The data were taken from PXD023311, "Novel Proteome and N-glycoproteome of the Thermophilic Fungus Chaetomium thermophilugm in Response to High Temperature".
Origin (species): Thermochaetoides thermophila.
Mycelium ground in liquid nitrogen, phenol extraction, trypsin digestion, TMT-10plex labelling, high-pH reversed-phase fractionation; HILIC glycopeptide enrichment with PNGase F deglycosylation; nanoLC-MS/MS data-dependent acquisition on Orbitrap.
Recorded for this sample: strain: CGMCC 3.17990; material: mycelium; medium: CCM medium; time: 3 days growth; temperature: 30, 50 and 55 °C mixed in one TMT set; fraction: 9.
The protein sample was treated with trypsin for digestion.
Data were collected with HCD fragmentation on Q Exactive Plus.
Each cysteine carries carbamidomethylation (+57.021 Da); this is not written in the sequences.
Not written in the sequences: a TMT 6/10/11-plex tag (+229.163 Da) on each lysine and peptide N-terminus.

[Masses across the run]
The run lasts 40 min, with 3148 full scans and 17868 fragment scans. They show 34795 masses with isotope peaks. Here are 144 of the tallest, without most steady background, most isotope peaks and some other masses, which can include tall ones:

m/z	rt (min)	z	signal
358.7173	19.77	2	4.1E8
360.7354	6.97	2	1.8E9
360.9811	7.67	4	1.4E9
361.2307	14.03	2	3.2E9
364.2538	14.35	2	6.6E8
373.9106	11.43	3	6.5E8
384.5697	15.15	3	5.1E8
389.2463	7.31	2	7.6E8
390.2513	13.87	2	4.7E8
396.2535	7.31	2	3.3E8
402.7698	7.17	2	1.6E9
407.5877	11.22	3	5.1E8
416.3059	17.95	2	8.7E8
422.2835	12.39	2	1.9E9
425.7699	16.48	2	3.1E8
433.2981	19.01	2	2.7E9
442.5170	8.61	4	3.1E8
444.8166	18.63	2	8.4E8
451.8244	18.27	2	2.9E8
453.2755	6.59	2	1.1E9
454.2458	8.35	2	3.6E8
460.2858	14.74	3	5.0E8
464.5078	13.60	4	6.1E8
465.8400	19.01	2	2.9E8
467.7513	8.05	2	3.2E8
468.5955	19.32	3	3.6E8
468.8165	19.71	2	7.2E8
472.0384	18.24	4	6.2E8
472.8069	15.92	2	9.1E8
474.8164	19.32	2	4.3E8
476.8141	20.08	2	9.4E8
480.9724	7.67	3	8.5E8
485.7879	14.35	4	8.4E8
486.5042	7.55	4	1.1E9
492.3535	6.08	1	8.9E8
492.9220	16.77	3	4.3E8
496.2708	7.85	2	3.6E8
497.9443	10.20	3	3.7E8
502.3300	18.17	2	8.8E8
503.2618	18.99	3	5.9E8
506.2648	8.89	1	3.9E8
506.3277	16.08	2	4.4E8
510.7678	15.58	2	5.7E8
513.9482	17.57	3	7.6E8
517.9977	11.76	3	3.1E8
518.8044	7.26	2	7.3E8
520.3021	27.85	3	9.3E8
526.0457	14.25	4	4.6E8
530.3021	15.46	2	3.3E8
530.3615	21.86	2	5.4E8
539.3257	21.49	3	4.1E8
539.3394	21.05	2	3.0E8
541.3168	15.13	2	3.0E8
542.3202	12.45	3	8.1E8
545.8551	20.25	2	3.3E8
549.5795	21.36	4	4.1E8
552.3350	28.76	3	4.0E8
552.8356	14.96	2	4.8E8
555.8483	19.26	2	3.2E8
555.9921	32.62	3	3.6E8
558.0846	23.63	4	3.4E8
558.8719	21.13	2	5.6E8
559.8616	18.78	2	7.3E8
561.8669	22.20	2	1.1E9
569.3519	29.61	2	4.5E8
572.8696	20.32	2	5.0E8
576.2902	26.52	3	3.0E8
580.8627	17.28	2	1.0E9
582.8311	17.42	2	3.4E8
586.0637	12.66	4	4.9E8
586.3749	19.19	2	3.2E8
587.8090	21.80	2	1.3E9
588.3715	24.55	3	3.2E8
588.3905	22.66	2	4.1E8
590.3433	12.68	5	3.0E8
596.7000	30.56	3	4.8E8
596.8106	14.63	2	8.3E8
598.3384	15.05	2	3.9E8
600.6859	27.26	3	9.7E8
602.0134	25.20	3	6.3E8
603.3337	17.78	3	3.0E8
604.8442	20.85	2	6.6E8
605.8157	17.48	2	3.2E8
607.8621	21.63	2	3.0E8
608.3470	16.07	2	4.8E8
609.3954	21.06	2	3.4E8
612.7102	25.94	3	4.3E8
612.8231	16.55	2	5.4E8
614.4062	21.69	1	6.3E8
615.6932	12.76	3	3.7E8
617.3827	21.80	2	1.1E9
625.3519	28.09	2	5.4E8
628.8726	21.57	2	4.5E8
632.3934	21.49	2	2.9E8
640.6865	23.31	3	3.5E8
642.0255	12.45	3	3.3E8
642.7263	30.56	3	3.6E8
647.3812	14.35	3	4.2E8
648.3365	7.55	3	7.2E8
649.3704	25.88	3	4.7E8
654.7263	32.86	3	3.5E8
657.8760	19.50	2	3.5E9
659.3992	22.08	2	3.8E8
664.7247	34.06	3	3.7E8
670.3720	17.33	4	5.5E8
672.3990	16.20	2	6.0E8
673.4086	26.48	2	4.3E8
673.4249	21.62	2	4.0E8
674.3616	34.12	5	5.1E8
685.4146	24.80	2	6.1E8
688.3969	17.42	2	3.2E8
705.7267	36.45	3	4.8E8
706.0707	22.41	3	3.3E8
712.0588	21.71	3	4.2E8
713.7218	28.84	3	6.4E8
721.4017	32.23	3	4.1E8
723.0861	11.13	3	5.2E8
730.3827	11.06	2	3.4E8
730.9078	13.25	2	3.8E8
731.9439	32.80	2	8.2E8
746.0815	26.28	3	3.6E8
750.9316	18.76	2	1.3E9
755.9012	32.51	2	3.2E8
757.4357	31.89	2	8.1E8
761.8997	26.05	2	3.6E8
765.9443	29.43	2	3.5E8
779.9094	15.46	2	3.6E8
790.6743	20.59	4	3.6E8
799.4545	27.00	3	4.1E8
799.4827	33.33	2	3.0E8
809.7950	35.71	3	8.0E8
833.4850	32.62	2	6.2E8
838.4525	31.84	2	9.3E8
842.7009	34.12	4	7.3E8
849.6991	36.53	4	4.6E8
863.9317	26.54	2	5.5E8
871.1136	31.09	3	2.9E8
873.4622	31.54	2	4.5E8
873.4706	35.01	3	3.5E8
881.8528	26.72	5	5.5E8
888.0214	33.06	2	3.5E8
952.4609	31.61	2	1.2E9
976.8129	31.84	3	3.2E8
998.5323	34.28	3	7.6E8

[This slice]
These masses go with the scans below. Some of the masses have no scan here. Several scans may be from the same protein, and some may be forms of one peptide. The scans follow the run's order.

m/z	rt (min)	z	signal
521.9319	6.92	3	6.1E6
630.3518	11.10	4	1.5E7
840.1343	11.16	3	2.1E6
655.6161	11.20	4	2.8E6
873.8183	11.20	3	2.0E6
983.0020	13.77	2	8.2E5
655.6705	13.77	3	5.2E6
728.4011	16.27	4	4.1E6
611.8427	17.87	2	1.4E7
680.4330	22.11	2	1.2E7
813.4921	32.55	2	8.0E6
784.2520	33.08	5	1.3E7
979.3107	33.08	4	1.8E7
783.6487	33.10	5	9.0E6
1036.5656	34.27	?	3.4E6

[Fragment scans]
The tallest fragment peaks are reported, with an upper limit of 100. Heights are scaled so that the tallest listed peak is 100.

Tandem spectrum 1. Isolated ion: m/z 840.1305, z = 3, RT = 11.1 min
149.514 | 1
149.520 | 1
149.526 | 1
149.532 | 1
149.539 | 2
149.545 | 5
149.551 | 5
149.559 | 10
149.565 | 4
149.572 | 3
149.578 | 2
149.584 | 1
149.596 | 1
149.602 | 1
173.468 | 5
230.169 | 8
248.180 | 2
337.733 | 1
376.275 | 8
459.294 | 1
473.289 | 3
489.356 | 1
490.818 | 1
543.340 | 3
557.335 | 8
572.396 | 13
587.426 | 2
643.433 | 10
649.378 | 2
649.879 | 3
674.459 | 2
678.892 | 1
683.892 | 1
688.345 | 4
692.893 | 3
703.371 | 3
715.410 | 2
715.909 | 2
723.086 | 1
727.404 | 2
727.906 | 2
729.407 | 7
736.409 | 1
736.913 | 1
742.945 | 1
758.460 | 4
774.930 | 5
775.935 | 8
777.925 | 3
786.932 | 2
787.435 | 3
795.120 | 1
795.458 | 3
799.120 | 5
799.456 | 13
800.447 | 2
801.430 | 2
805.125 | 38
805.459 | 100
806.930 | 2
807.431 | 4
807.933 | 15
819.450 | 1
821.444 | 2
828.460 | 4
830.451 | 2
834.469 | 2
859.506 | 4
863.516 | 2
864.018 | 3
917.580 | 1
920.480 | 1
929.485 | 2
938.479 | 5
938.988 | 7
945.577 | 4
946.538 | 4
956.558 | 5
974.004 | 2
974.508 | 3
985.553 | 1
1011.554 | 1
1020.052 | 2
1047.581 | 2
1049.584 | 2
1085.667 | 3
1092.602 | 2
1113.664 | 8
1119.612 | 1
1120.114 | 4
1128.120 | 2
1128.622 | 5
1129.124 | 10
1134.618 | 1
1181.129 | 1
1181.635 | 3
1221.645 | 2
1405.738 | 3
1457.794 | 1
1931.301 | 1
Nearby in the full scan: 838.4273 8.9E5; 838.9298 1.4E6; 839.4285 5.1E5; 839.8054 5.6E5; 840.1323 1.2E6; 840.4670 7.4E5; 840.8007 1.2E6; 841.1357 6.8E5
Ranked matches: {"KSPSSPAPSSSTSTDAPVK": "very likely, 90%"}
Protein: Uncharacterized protein (CTHT_0013260, G0S1E0, Chaetomium thermophilum)
Fragment matches: 572.396 y3 | 643.433 y4 | 230.169 whole tag | 557.335 b7(2+) | 376.275 y1 | 1113.664 b7 | 938.988 b15(2+) M+1 | 938.479 b15(2+) | 859.506 y6 | 758.460 y5 | 946.538 y7 | 945.577 b5 | 1085.667 a7 | 692.893 b10(2+) | 473.289 b5(2+) | 703.371 y12(2+) | 787.435 b12(2+) M+1 | 974.508 b16(2+) M+1 | 1405.738 y12 | 777.925 b12-H2O(2+) | 649.879 b9(2+) M+1 | 727.906 b11-H2O(2+) M+1 | 929.485 b15-H2O(2+) | 830.451 b13(2+) | 1047.581 y8 | 727.404 b11-H2O(2+) | 649.378 b9(2+) | 786.932 b12(2+) | 974.004 b16(2+) | 821.444 b13-H2O(2+) | 587.426 b1 | 674.459 b2 | 1221.645 y10 | 736.913 b11(2+) M+1 | 917.580 a5 | 1134.618 y9 | 736.409 b11(2+) | 683.892 b10-H2O(2+) | 337.733 b2(2+)

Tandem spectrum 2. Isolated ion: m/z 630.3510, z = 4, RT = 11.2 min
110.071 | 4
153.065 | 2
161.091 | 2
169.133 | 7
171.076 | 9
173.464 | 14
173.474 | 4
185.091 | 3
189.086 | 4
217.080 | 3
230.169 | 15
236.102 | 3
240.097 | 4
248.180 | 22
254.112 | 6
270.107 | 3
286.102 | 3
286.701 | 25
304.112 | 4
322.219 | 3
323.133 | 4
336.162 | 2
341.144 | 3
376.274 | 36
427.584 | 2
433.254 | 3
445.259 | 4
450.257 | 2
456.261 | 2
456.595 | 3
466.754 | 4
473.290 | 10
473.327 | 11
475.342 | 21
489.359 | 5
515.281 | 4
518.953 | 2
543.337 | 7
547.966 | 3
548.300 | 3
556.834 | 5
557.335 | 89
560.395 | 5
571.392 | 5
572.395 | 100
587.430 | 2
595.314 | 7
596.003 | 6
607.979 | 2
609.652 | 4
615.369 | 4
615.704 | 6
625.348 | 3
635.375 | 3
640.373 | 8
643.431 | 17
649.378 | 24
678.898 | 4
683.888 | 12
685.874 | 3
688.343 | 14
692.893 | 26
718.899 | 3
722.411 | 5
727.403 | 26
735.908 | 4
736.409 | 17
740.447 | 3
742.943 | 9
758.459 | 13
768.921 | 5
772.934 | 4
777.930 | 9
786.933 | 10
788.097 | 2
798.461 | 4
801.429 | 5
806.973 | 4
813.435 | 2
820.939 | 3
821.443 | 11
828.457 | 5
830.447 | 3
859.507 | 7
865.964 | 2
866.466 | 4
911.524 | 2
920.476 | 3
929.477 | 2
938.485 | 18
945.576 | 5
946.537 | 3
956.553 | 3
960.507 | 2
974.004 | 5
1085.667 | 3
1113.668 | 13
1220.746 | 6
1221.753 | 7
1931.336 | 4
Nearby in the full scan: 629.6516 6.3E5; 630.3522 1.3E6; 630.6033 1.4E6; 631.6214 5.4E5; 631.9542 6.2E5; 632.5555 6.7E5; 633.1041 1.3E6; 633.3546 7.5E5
The same neutral mass as scan 1, at another charge and at about the same time. The peaks in common include scan 1's b15(2+), b16(2+), y1, y3, y4, y5, y6 and y7.
Ranked matches: {"KSPSSPAPSSSTSTDAPVK": "near certain, 99%"}
Protein: Uncharacterized protein (CTHT_0013260, G0S1E0, Chaetomium thermophilum)
Fragment matches: 572.395 y3 | 557.335 b7(2+) | 376.274 y1 | 692.893 b10(2+) | 727.403 b11-H2O(2+) | 286.701 y3(2+) | 649.378 b9(2+) | 475.342 y2 | 938.485 b15(2+) | 643.431 y4 | 736.409 b11(2+) | 230.169 whole tag | 758.459 y5 | 1113.668 b7 | 683.888 b10-H2O(2+) | 821.443 b13-H2O(2+) | 786.933 b12(2+) | 473.290 b5(2+) | 171.076 internal ST-H2O | 777.930 b12-H2O(2+) | 640.373 b9-H2O(2+) | 859.507 y6 | 945.576 b5 | 974.004 b16(2+) | 189.086 internal ST | 304.112 internal STD | 830.447 b13(2+) | 1085.667 a7 | 185.091 internal SP | 740.447 y5-H2O | 322.219 y4(2+) | 217.080 internal TD | 946.537 y7 | 286.102 internal STD-H2O | 929.477 b15-H2O(2+) | 161.091 internal ST-CO | 587.430 b1

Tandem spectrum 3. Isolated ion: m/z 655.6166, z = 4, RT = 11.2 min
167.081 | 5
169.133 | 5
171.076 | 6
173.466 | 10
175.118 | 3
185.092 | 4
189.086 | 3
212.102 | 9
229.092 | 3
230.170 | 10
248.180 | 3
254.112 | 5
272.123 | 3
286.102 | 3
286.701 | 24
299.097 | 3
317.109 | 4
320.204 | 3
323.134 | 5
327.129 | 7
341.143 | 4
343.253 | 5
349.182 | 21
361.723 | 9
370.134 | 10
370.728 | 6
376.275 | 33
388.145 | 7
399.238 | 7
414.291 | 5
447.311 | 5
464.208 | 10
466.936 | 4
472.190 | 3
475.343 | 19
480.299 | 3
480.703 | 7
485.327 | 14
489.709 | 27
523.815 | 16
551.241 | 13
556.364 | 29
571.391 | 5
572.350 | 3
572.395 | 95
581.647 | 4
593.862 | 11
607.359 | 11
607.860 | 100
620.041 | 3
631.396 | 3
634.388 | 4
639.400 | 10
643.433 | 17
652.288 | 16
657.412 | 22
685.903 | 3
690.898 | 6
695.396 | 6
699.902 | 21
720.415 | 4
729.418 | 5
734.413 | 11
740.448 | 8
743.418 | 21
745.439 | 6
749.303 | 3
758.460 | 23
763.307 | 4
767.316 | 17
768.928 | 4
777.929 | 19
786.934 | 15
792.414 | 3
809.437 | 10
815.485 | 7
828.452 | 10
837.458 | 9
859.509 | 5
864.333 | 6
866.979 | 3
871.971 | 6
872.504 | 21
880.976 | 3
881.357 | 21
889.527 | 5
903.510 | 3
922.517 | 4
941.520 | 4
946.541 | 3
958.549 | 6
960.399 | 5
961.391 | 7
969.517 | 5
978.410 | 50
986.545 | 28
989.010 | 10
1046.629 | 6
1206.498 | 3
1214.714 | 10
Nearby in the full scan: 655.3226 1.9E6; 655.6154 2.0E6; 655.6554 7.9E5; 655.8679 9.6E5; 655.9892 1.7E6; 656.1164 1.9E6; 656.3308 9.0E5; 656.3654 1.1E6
Compared with scan 2, this peptide measures about 101.06 Da heavier. Shared peaks include scan 2's y1, y2, y3, y3(2+), y4, y5, y6 and y7. Shifted by that mass, divided by the ion's charge: scan 2's b5 to 1046.629 (b6 here), b5(2+) to 523.815 (b6(2+) here), b7 to 1214.714 (b8 here), b7(2+) to 607.860 (b8(2+) here), b9(2+) to 699.902 (b10(2+) here).
Ranked matches: {"TKSPSSPAPSSSTSTDAPVK": "near certain, 99%"}
Protein: Uncharacterized protein (CTHT_0013260, G0S1E0, Chaetomium thermophilum)
Fragment matches: 607.860 b8(2+) | 572.395 y3 | 376.275 y1 | 286.701 y3(2+) | 758.460 y5 | 699.902 b10(2+) | 743.418 b11(2+) | 777.929 b12-H2O(2+) | 475.343 y2 | 643.433 y4 | 523.815 b6(2+) | 786.934 b12(2+) | 734.413 b11-H2O(2+) | 989.010 b16(2+) | 828.452 b13-H2O(2+) | 1214.714 b8 | 230.170 whole tag | 837.458 b13(2+) | 740.448 y5-H2O | 171.076 internal ST-H2O | 1046.629 b6 | 370.728 y5-H2O(2+) | 690.898 b10-H2O(2+) | 871.971 b14-H2O(2+) | 859.509 y6 | 167.081 internal SP-H2O | 254.112 internal SPS-H2O | 185.092 internal SP | 946.541 y7 | 272.123 internal SPS | 189.086 internal ST | 480.299 b5(2+) | 880.976 b14(2+)

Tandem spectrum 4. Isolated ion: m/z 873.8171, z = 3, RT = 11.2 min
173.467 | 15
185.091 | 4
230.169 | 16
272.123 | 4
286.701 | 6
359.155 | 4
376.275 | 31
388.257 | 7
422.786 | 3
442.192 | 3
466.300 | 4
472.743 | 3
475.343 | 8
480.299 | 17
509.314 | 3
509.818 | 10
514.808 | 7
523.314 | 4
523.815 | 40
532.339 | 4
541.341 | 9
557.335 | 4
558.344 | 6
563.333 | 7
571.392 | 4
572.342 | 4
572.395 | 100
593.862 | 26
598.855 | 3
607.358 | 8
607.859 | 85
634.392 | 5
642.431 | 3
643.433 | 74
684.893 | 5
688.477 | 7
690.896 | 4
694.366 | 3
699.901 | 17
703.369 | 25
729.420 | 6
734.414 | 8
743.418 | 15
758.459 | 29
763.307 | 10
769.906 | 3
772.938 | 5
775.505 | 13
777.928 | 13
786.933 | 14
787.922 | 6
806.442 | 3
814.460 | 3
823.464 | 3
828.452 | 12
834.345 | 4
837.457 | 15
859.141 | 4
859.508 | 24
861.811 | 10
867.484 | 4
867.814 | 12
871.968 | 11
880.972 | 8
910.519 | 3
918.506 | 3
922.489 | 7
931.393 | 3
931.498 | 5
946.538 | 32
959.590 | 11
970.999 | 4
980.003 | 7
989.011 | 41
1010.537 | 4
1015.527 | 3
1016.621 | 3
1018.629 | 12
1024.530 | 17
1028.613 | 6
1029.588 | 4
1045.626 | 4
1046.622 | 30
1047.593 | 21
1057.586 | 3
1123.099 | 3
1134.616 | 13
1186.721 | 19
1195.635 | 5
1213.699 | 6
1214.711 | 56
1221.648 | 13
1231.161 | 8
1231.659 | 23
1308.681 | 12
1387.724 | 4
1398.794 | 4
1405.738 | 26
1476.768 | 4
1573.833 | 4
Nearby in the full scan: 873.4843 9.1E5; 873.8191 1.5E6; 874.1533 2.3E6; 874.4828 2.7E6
Same neutral mass as scan 3, at another charge and at about the same time. Recurring here: scan 3's y1, y2, y3, y3(2+), y4, y5, y6 and y7.
Ranked matches: {"TKSPSSPAPSSSTSTDAPVK": "near certain, 98%"}
Protein: Uncharacterized protein (CTHT_0013260, G0S1E0, Chaetomium thermophilum)
Fragment matches: 572.395 y3 | 607.859 b8(2+) | 643.433 y4 | 1214.711 b8 | 989.011 b16(2+) | 523.815 b6(2+) | 946.538 y7 | 376.275 y1 | 1046.622 b6 | 758.459 y5 | 1405.738 y12 | 703.369 y12(2+) | 859.508 y6 | 1047.593 y8 | 1186.721 a8 | 1024.530 b17(2+) | 480.299 b5(2+) | 699.901 b10(2+) | 230.169 whole tag | 837.457 b13(2+) | 743.418 b11(2+) | 786.933 b12(2+) | 1134.616 y9 | 777.928 b12-H2O(2+) | 775.505 b3 | 1221.648 y10 | 828.452 b13-H2O(2+) | 1018.629 a6 | 867.814 precursor-H2O(3+) | 1308.681 y11 | 871.968 b14-H2O(2+) | 959.590 b5 | 880.972 b14(2+) | 475.343 y2 | 734.414 b11-H2O(2+) | 563.333 b7-H2O(2+) | 688.477 b2 | 388.257 b3(2+) | 922.489 b15-H2O(2+) | 980.003 b16-H2O(2+) | 514.808 b6-H2O(2+) | 1028.613 b6-H2O | 286.701 y3(2+) | 931.498 b15(2+) | 1029.588 b6-NH3 | 185.091 internal SP | 1573.833 y14 | 572.342 b7(2+) | 359.155 internal SPSS | 1398.794 b10 | 690.896 b10-H2O(2+) | 272.123 internal SPS | 1476.768 y13 | 1387.724 y12-H2O | 694.366 y12-H2O(2+) | 1015.527 b17-H2O(2+) | 598.855 b8-H2O(2+)

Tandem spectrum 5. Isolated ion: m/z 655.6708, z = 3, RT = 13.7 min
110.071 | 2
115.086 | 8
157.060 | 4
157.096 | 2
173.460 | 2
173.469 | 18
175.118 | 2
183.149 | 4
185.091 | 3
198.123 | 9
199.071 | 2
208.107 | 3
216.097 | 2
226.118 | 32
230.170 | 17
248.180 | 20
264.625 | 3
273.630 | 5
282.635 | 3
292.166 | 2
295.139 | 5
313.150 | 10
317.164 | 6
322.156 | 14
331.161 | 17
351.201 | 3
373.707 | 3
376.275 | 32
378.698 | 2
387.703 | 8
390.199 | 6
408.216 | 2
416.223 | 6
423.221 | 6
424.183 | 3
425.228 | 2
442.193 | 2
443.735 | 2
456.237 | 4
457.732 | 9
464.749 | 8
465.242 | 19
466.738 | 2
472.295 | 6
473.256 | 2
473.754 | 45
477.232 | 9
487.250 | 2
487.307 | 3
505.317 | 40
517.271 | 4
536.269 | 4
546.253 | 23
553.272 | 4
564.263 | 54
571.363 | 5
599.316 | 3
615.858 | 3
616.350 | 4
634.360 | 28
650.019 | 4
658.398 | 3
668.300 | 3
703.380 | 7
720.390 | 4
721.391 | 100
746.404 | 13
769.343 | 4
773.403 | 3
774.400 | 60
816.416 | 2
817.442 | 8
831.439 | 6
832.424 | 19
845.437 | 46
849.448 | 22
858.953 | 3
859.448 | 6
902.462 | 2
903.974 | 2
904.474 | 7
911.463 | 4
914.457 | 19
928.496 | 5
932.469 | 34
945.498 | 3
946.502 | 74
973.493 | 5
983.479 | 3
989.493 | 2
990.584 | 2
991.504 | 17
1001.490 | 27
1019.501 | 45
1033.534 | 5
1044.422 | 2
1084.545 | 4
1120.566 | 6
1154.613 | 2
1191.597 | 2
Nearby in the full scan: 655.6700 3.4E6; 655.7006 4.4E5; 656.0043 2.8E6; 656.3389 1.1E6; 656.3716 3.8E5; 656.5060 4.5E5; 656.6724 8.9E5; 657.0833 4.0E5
Ranked matches: {"CSSPLASSPQSEEK": "near certain, 99%"}
Protein: Uncharacterized protein (CTHT_0013260, G0S1E0, Chaetomium thermophilum)
Fragment matches: 721.391 y4 | 946.502 y6 | 774.400 b5 | 564.263 b3 | 845.437 b6 | 473.754 y6(2+) | 1019.501 b8 | 505.317 y2 | 932.469 b7 | 226.118 internal PQ | 376.275 y1 | 634.360 y3 | 1001.490 b8-H2O | 546.253 b3-H2O | 849.448 y5 | 914.457 b7-H2O | 832.424 y5-NH3 | 465.242 y6-NH3(2+) | 991.504 a8 | 230.170 whole tag | 746.404 a5 | 313.150 internal SPQ | 198.123 internal PQ-CO | 477.232 b2 | 817.442 a6 | 464.749 y6-H2O(2+) | 703.380 y4-H2O | 904.474 a7 | 390.199 b1 | 1120.566 y8 | 416.223 y5-H2O(2+) | 831.439 y5-H2O | 928.496 y6-H2O | 1033.534 y7 | 295.139 internal SPQ-H2O | 536.269 a3 | 517.271 y7(2+) | 616.350 y3-H2O | 185.091 internal SP | 487.307 y2-H2O | 425.228 y5(2+) | 216.097 internal QS | 157.096 internal SP-CO | 442.193 internal PQSE | 1191.597 y9

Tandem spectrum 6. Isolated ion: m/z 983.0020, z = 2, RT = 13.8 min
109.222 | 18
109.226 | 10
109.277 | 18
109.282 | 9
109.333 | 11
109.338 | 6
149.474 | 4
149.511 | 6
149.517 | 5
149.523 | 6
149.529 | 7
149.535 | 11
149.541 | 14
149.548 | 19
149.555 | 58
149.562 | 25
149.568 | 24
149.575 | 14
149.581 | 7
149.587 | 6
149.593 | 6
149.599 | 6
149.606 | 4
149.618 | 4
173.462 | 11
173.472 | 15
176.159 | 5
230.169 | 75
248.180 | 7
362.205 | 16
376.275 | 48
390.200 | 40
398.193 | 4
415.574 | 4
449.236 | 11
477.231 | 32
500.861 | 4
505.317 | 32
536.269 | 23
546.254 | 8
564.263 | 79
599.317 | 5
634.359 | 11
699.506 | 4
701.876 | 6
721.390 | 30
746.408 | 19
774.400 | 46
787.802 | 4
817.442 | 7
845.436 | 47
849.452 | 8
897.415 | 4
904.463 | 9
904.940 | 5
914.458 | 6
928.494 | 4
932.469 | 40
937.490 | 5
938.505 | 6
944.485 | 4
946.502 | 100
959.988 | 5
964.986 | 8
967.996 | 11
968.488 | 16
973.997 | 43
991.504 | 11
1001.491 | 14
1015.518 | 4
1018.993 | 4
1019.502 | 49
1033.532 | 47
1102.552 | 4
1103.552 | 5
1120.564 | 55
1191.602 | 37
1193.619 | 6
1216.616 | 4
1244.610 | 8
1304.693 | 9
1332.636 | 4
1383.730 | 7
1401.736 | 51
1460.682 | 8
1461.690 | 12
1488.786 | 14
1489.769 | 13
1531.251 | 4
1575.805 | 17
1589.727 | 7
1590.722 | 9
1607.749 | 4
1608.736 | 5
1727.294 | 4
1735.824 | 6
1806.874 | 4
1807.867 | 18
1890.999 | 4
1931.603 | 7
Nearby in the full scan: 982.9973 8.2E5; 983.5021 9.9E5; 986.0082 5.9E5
Same neutral mass as scan 5, in a different charge state and at about the same time. The peaks in common include that scan's y2, y3, y4, y5, y6, y7, y8 and y9.
Ranked matches: {"CSSPLASSPQSEEK": "near certain, 99%"}
Protein: Uncharacterized protein (CTHT_0013260, G0S1E0, Chaetomium thermophilum)
Fragment matches: 946.502 y6 | 564.263 b3 | 230.169 whole tag | 1120.564 y8 | 1401.736 y11 | 1019.502 b8 | 376.275 y1 | 845.436 b6 | 1033.532 y7 | 774.400 b5 | 973.997 precursor-H2O(2+) | 932.469 b7 | 390.200 b1 | 1191.602 y9 | 505.317 y2 | 477.231 b2 | 721.390 y4 | 536.269 a3 | 746.408 a5 | 1575.805 y13 | 362.205 a1 | 1001.491 b8-H2O | 1461.690 b12 M+1 | 449.236 a2 | 991.504 a8 | 634.359 y3 | 1590.722 b13 M+1 | 1304.693 y10 | 1460.682 b12 | 1244.610 b10 | 546.254 b3-H2O | 849.452 y5 | 817.442 a6 | 1383.730 y11-H2O | 1589.727 b13 | 914.458 b7-H2O | 1216.616 a10 | 1015.518 y7-H2O | 1102.552 y8-H2O | 928.494 y6-H2O

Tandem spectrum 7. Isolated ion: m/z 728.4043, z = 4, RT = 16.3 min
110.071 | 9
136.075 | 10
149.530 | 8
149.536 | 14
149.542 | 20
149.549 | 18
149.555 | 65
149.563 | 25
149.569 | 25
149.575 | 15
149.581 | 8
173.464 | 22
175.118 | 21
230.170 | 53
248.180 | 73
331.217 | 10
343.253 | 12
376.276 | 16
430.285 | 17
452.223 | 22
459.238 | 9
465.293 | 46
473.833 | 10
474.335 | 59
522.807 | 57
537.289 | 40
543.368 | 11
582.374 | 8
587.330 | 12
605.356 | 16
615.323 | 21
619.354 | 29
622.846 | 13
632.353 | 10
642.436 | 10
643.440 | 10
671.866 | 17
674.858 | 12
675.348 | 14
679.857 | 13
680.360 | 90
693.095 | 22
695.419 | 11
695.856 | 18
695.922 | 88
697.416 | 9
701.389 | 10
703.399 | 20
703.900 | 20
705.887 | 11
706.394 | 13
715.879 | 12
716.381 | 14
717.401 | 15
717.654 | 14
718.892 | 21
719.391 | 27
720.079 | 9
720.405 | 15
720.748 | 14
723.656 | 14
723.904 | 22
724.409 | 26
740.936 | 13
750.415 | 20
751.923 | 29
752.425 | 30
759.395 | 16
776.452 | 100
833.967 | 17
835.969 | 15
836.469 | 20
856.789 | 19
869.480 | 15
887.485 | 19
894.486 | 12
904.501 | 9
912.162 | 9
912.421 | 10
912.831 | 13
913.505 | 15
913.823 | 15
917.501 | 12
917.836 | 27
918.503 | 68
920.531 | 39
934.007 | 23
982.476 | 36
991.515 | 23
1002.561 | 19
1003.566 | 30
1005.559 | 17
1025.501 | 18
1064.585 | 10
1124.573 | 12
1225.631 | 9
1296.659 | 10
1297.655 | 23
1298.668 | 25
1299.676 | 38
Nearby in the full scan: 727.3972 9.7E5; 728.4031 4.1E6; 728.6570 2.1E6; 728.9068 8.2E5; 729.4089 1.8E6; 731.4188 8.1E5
Ranked matches: {"IGKGDDEAN(+0.98)ASTETDLTKK": "near certain, 99%"}
Protein: Large ribosomal subunit protein uL3 (CTHT_0004490, G0RXW1, Chaetomium thermophilum)
Fragment matches: 776.452 y10(2+) | 680.360 b9(2+) | 474.335 y4(2+) | 522.807 b6(2+) | 230.170 whole tag | 465.293 b5(2+) | 982.476 b15(2+) | 991.515 y14(2+) | 934.007 y13(2+) | 723.904 precursor-H2O(4+) | 856.789 y18(3+) | 833.967 y11(2+) | 376.276 y1 | 759.395 b11(2+) | 869.480 y12(2+) | 716.381 b10(2+) M+1 | 740.936 y9(2+) | 622.846 b8(2+) | 587.330 b7(2+) | 715.879 b10(2+) | 343.253 b1 | 697.416 y8(2+) | 582.374 y6(2+)

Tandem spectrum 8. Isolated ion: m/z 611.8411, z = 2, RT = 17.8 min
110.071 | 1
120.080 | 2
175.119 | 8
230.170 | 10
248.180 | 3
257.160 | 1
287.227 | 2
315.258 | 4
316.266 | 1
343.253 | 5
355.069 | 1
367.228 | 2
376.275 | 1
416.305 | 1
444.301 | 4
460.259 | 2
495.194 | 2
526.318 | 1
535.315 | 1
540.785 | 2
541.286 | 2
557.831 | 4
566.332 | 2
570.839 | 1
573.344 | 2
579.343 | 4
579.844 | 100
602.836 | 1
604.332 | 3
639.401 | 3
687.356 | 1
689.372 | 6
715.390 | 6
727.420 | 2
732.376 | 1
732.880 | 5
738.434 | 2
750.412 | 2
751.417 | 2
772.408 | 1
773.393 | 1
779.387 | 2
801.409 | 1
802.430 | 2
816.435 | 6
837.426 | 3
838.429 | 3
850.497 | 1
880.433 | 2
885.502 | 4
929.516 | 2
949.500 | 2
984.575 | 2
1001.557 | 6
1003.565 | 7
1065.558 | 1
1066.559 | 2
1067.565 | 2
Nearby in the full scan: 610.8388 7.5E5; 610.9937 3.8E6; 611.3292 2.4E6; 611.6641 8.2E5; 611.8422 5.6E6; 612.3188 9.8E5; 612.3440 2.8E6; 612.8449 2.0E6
Ranked matches: {"ITPM(+15.99)GGFVR": "very likely, 90%"}
Protein: Large ribosomal subunit protein uL3 (CTHT_0004490, G0RXW1, Chaetomium thermophilum)
Fragment matches: 579.844 precursor-CH4SO(2+) | 230.170 whole tag | 175.119 y1 | 816.435 y8-CH4SO | 715.390 y7-CH4SO | 343.253 b1 | 444.301 b2 | 315.258 a1 | 885.502 b7-CH4SO | 738.434 b6-CH4SO | 120.080 immonium F | 880.433 y8 | 802.430 b6 | 779.387 y7 | 949.500 b7 | 984.575 b8-CH4SO | 257.160 y2-NH3 | 602.836 precursor-H2O(2+) | 416.305 a2

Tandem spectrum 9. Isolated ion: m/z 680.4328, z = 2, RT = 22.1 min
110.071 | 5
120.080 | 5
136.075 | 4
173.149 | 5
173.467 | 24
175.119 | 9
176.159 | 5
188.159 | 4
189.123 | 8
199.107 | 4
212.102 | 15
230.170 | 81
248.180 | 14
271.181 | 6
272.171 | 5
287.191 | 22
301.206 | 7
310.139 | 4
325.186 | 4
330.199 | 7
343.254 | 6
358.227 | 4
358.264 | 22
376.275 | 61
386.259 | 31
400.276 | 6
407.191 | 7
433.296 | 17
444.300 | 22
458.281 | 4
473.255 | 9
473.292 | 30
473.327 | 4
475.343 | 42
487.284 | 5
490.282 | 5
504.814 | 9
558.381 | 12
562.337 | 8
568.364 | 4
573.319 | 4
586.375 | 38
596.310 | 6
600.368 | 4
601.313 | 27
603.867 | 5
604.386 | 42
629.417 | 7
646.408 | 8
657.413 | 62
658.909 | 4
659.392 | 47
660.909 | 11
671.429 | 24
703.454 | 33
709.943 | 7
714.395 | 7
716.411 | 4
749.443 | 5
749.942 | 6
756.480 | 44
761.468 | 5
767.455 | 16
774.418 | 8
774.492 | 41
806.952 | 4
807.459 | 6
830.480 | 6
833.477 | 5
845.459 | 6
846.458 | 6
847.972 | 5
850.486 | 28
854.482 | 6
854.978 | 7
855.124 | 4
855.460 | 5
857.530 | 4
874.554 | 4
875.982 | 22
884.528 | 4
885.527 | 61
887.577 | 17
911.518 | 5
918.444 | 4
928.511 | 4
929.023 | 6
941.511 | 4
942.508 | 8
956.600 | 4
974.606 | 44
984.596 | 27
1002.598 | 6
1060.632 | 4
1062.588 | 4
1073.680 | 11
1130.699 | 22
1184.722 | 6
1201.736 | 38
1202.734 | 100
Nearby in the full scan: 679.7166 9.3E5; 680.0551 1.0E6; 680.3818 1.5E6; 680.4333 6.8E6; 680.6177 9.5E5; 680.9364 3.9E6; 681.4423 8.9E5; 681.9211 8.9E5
Ranked matches: {"GVSLAVEVK": "near certain, 99%"}
Protein: Riboflavin kinase (CTHT_0041380, G0SA87, Chaetomium thermophilum)
Fragment matches: 230.170 whole tag | 657.413 b5 | 885.527 b7 | 376.275 y1 | 756.480 b6 | 974.606 y7 | 604.386 y3 | 475.343 y2 | 774.492 y5 | 586.375 b4 | 703.454 y4 | 386.259 b2 | 473.292 b3 | 984.596 b8 | 671.429 precursor-H2O(2+) | 358.264 a2 | 287.191 b1 | 887.577 y6 | 558.381 a4 | 1073.680 y8 | 629.417 a5 | 857.530 a7 | 956.600 y7-H2O | 568.364 b4-H2O

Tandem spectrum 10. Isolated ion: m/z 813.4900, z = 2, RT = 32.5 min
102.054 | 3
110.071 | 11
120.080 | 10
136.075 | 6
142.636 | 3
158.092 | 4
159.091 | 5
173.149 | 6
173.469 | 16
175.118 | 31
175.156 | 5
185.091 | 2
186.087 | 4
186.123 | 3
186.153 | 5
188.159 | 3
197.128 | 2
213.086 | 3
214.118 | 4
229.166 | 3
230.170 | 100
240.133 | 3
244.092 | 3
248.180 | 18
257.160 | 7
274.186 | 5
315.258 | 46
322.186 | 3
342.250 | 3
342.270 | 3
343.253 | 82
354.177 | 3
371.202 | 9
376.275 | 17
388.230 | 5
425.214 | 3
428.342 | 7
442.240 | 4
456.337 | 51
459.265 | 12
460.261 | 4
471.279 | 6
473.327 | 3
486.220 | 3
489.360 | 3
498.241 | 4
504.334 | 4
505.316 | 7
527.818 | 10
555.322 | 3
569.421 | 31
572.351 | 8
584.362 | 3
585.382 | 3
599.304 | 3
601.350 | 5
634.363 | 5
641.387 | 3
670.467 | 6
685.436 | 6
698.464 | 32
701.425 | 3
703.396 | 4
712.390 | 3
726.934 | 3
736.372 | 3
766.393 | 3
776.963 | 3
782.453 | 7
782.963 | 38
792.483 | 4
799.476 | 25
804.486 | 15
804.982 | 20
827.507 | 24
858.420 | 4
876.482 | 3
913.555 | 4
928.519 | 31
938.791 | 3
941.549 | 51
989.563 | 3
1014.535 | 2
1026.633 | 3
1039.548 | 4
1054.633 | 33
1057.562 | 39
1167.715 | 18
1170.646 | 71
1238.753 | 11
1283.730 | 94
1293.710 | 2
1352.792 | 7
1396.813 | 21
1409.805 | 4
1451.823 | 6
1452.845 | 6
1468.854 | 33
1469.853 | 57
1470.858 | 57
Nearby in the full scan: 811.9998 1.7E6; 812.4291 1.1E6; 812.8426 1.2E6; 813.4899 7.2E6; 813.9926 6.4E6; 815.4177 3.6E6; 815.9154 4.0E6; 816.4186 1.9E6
Ranked matches: {"IILEENLLANVR": "near certain, 99%"}
Protein: Aminotransferase-like protein (CTHT_0034100, G0S642, Chaetomium thermophilum)
Fragment matches: 230.170 whole tag | 1283.730 y11 | 343.253 b1 | 1170.646 y10 | 941.549 b6 | 456.337 b2 | 315.258 a1 | 1057.562 y9 | 1054.633 b7 | 698.464 b4 | 928.519 y8 | 175.118 y1 | 569.421 b3 | 799.476 y7 | 827.507 b5 | 804.982 precursor-NH3(2+) | 1167.715 b8 | 804.486 precursor-H2O(2+) | 459.265 y4 | 1238.753 b9 | 371.202 y3-NH3 | 572.351 y5 | 1352.792 b10 | 428.342 a2 | 782.453 y7-NH3 | 257.160 y2-NH3 | 685.436 y6 | 670.467 a4 | 274.186 y2 | 388.230 y3 | 442.240 y4-NH3 | 158.092 y1-NH3 | 186.087 internal AN | 1039.548 y9-H2O | 214.118 internal NV | 913.555 a6 | 244.092 internal EN | 1026.633 a7 | 486.220 internal LEEN | 102.054 immonium E | 186.123 internal NV-CO | 555.322 y5-NH3

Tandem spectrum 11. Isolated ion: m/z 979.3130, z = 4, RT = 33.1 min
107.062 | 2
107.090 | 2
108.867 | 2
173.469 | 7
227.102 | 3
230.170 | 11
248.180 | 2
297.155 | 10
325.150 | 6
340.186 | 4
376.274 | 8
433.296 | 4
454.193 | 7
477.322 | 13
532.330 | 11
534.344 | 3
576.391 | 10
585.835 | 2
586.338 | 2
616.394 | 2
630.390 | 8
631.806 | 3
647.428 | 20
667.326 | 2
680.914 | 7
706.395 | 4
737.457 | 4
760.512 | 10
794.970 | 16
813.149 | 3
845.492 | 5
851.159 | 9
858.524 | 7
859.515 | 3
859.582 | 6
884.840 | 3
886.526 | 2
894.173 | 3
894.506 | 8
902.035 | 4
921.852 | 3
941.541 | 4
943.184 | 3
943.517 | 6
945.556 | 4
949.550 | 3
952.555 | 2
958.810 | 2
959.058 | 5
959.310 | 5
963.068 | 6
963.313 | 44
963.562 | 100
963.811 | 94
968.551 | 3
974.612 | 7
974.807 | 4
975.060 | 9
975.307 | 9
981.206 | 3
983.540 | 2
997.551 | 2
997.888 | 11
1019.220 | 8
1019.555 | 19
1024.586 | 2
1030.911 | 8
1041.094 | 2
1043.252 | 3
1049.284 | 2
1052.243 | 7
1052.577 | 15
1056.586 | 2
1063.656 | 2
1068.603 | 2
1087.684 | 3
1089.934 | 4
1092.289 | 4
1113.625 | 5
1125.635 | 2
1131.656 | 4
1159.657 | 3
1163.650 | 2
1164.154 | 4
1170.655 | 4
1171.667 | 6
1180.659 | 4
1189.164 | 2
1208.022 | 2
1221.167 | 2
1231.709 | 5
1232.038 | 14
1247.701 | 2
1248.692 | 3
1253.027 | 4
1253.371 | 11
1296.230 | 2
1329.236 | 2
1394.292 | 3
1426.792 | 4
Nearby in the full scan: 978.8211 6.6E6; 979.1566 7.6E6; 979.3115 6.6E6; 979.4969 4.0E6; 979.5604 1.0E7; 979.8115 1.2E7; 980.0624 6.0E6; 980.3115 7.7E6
Ranked matches: {"SLFEKPVTIDTIFEKDEM(+15.99)IDVIAVTK": "near certain, 99%"}
Protein: Large ribosomal subunit protein uL3 (CTHT_0004490, G0RXW1, Chaetomium thermophilum)
Fragment matches: 963.562 precursor-CH4SO(4+) M+1 | 963.811 precursor-CH4SO(4+) M+2 | 963.313 precursor-CH4SO(4+) | 647.428 y4 | 1019.555 b20(3+) M+1 | 794.970 b10(2+) | 1052.577 b21(3+) M+1 | 477.322 y2 | 230.170 whole tag | 532.330 b5(2+) | 760.512 y5 | 576.391 y3 | 975.060 precursor-NH3(4+) | 975.307 precursor-NH3(4+) M+1 | 851.159 b16(3+) | 894.506 b17(3+) M+1 | 630.390 b7(2+) | 376.274 y1 | 1019.220 b20(3+) | 1052.243 b21(3+) | 974.612 y7 | 680.914 b8(2+) | 859.582 y6 | 943.517 b18(3+) M+1 | 845.492 b11(2+) | 1113.625 b23(3+) | 974.807 precursor-H2O(4+) | 1164.154 y16(2+) M+1 | 902.035 b12(2+) | 1131.656 y16-CH4SO(2+) | 1089.934 b22(3+) | 706.395 b4 | 737.457 b9(2+) | 894.173 b17(3+) | 1087.684 y8 | 943.184 b18(3+) | 1056.586 y14(2+) | 1063.656 b5 | 1163.650 y16(2+) | 1189.164 y17-CH4SO(2+) | 1221.167 y17(2+) | 1024.586 y14-CH4SO(2+)

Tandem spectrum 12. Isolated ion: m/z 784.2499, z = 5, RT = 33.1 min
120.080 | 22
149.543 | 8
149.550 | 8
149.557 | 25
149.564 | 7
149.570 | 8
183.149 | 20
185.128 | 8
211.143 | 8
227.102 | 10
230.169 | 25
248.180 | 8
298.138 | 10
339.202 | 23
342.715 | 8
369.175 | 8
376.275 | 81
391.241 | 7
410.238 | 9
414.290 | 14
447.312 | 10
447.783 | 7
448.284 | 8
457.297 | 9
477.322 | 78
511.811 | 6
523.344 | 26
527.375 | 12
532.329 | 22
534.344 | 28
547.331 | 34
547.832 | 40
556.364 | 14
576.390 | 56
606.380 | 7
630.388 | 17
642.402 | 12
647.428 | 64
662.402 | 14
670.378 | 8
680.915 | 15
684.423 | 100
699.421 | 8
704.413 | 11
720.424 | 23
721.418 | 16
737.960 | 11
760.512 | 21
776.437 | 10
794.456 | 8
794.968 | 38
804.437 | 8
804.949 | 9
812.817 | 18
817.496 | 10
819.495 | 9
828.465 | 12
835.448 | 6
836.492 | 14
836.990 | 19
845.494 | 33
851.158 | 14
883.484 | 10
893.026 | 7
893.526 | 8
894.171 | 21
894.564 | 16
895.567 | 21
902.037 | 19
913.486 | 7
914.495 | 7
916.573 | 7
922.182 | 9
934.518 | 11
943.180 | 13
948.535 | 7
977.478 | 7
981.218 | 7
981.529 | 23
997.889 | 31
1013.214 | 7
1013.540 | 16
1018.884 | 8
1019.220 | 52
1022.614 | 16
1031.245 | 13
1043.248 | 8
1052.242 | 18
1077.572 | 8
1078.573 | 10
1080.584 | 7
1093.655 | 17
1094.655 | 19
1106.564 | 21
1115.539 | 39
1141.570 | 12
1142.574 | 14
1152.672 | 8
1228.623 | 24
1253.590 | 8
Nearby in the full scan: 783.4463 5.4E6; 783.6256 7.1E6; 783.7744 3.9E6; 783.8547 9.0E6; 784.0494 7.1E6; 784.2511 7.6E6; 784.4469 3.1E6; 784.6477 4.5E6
Ranked matches: {"SLFEKPVTIDTIFEKDEM(+15.99)IDVIAVTK selected as M+3": "near certain, 99%"}
Protein: Large ribosomal subunit protein uL3 (CTHT_0004490, G0RXW1, Chaetomium thermophilum)
Fragment matches: 376.275 y1 | 477.322 y2 | 647.428 y4 | 576.390 y3 | 1019.220 b20(3+) | 794.968 b10(2+) | 845.494 b11(2+) | 230.169 whole tag | 532.329 b5(2+) | 120.080 immonium F | 760.512 y5 | 894.171 b17(3+) | 902.037 b12(2+) | 836.990 b11-H2O(2+) M+1 | 812.817 b15(3+) | 1052.242 b21(3+) | 630.388 b7(2+) | 680.915 b8(2+) | 851.158 b16(3+) | 836.492 b11-H2O(2+) | 943.180 b18(3+) | 893.526 b12-NH3(2+) | 893.026 b12-H2O(2+)

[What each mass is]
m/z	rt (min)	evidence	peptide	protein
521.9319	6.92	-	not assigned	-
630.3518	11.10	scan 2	KSPSSPAPSSSTSTDAPVK	Uncharacterized protein (G0S1E0)
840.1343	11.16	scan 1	KSPSSPAPSSSTSTDAPVK	Uncharacterized protein (G0S1E0)
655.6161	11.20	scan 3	TKSPSSPAPSSSTSTDAPVK	Uncharacterized protein (G0S1E0)
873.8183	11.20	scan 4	TKSPSSPAPSSSTSTDAPVK	Uncharacterized protein (G0S1E0)
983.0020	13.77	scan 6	CSSPLASSPQSEEK	Uncharacterized protein (G0S1E0)
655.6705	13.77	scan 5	CSSPLASSPQSEEK	Uncharacterized protein (G0S1E0)
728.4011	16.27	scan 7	IGKGDDEAN(+0.98)ASTETDLTKK	Large ribosomal subunit protein uL3 (G0RXW1)
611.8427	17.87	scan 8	ITPM(+15.99)GGFVR	Large ribosomal subunit protein uL3 (G0RXW1)
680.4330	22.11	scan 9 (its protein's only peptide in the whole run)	GVSLAVEVK	Riboflavin kinase (G0SA87) (rests on one peptide)
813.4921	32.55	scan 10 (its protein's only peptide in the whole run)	IILEENLLANVR	Aminotransferase-like protein (G0S642) (rests on one peptide)
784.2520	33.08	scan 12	SLFEKPVTIDTIFEKDEM(+15.99)IDVIAVTK selected as M+3	Large ribosomal subunit protein uL3 (G0RXW1)
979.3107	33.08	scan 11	SLFEKPVTIDTIFEKDEM(+15.99)IDVIAVTK	Large ribosomal subunit protein uL3 (G0RXW1)
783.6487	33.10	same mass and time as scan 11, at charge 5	SLFEKPVTIDTIFEKDEM(+15.99)IDVIAVTK	Large ribosomal subunit protein uL3 (G0RXW1)
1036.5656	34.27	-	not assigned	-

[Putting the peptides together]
- Scans 1, 2, 3, 4, 5 and 6: 3 peptides of Uncharacterized protein (CTHT_0013260, G0S1E0, Chaetomium thermophilum). These scans cover residues 5-24 and 174-187 of its 222 residues.
- Scans 7, 8, 11 and 12: 3 peptides of Large ribosomal subunit protein uL3 (CTHT_0004490, G0RXW1, Chaetomium thermophilum). These scans cover residues 198-223, 286-304 and 306-314 of its 392 residues.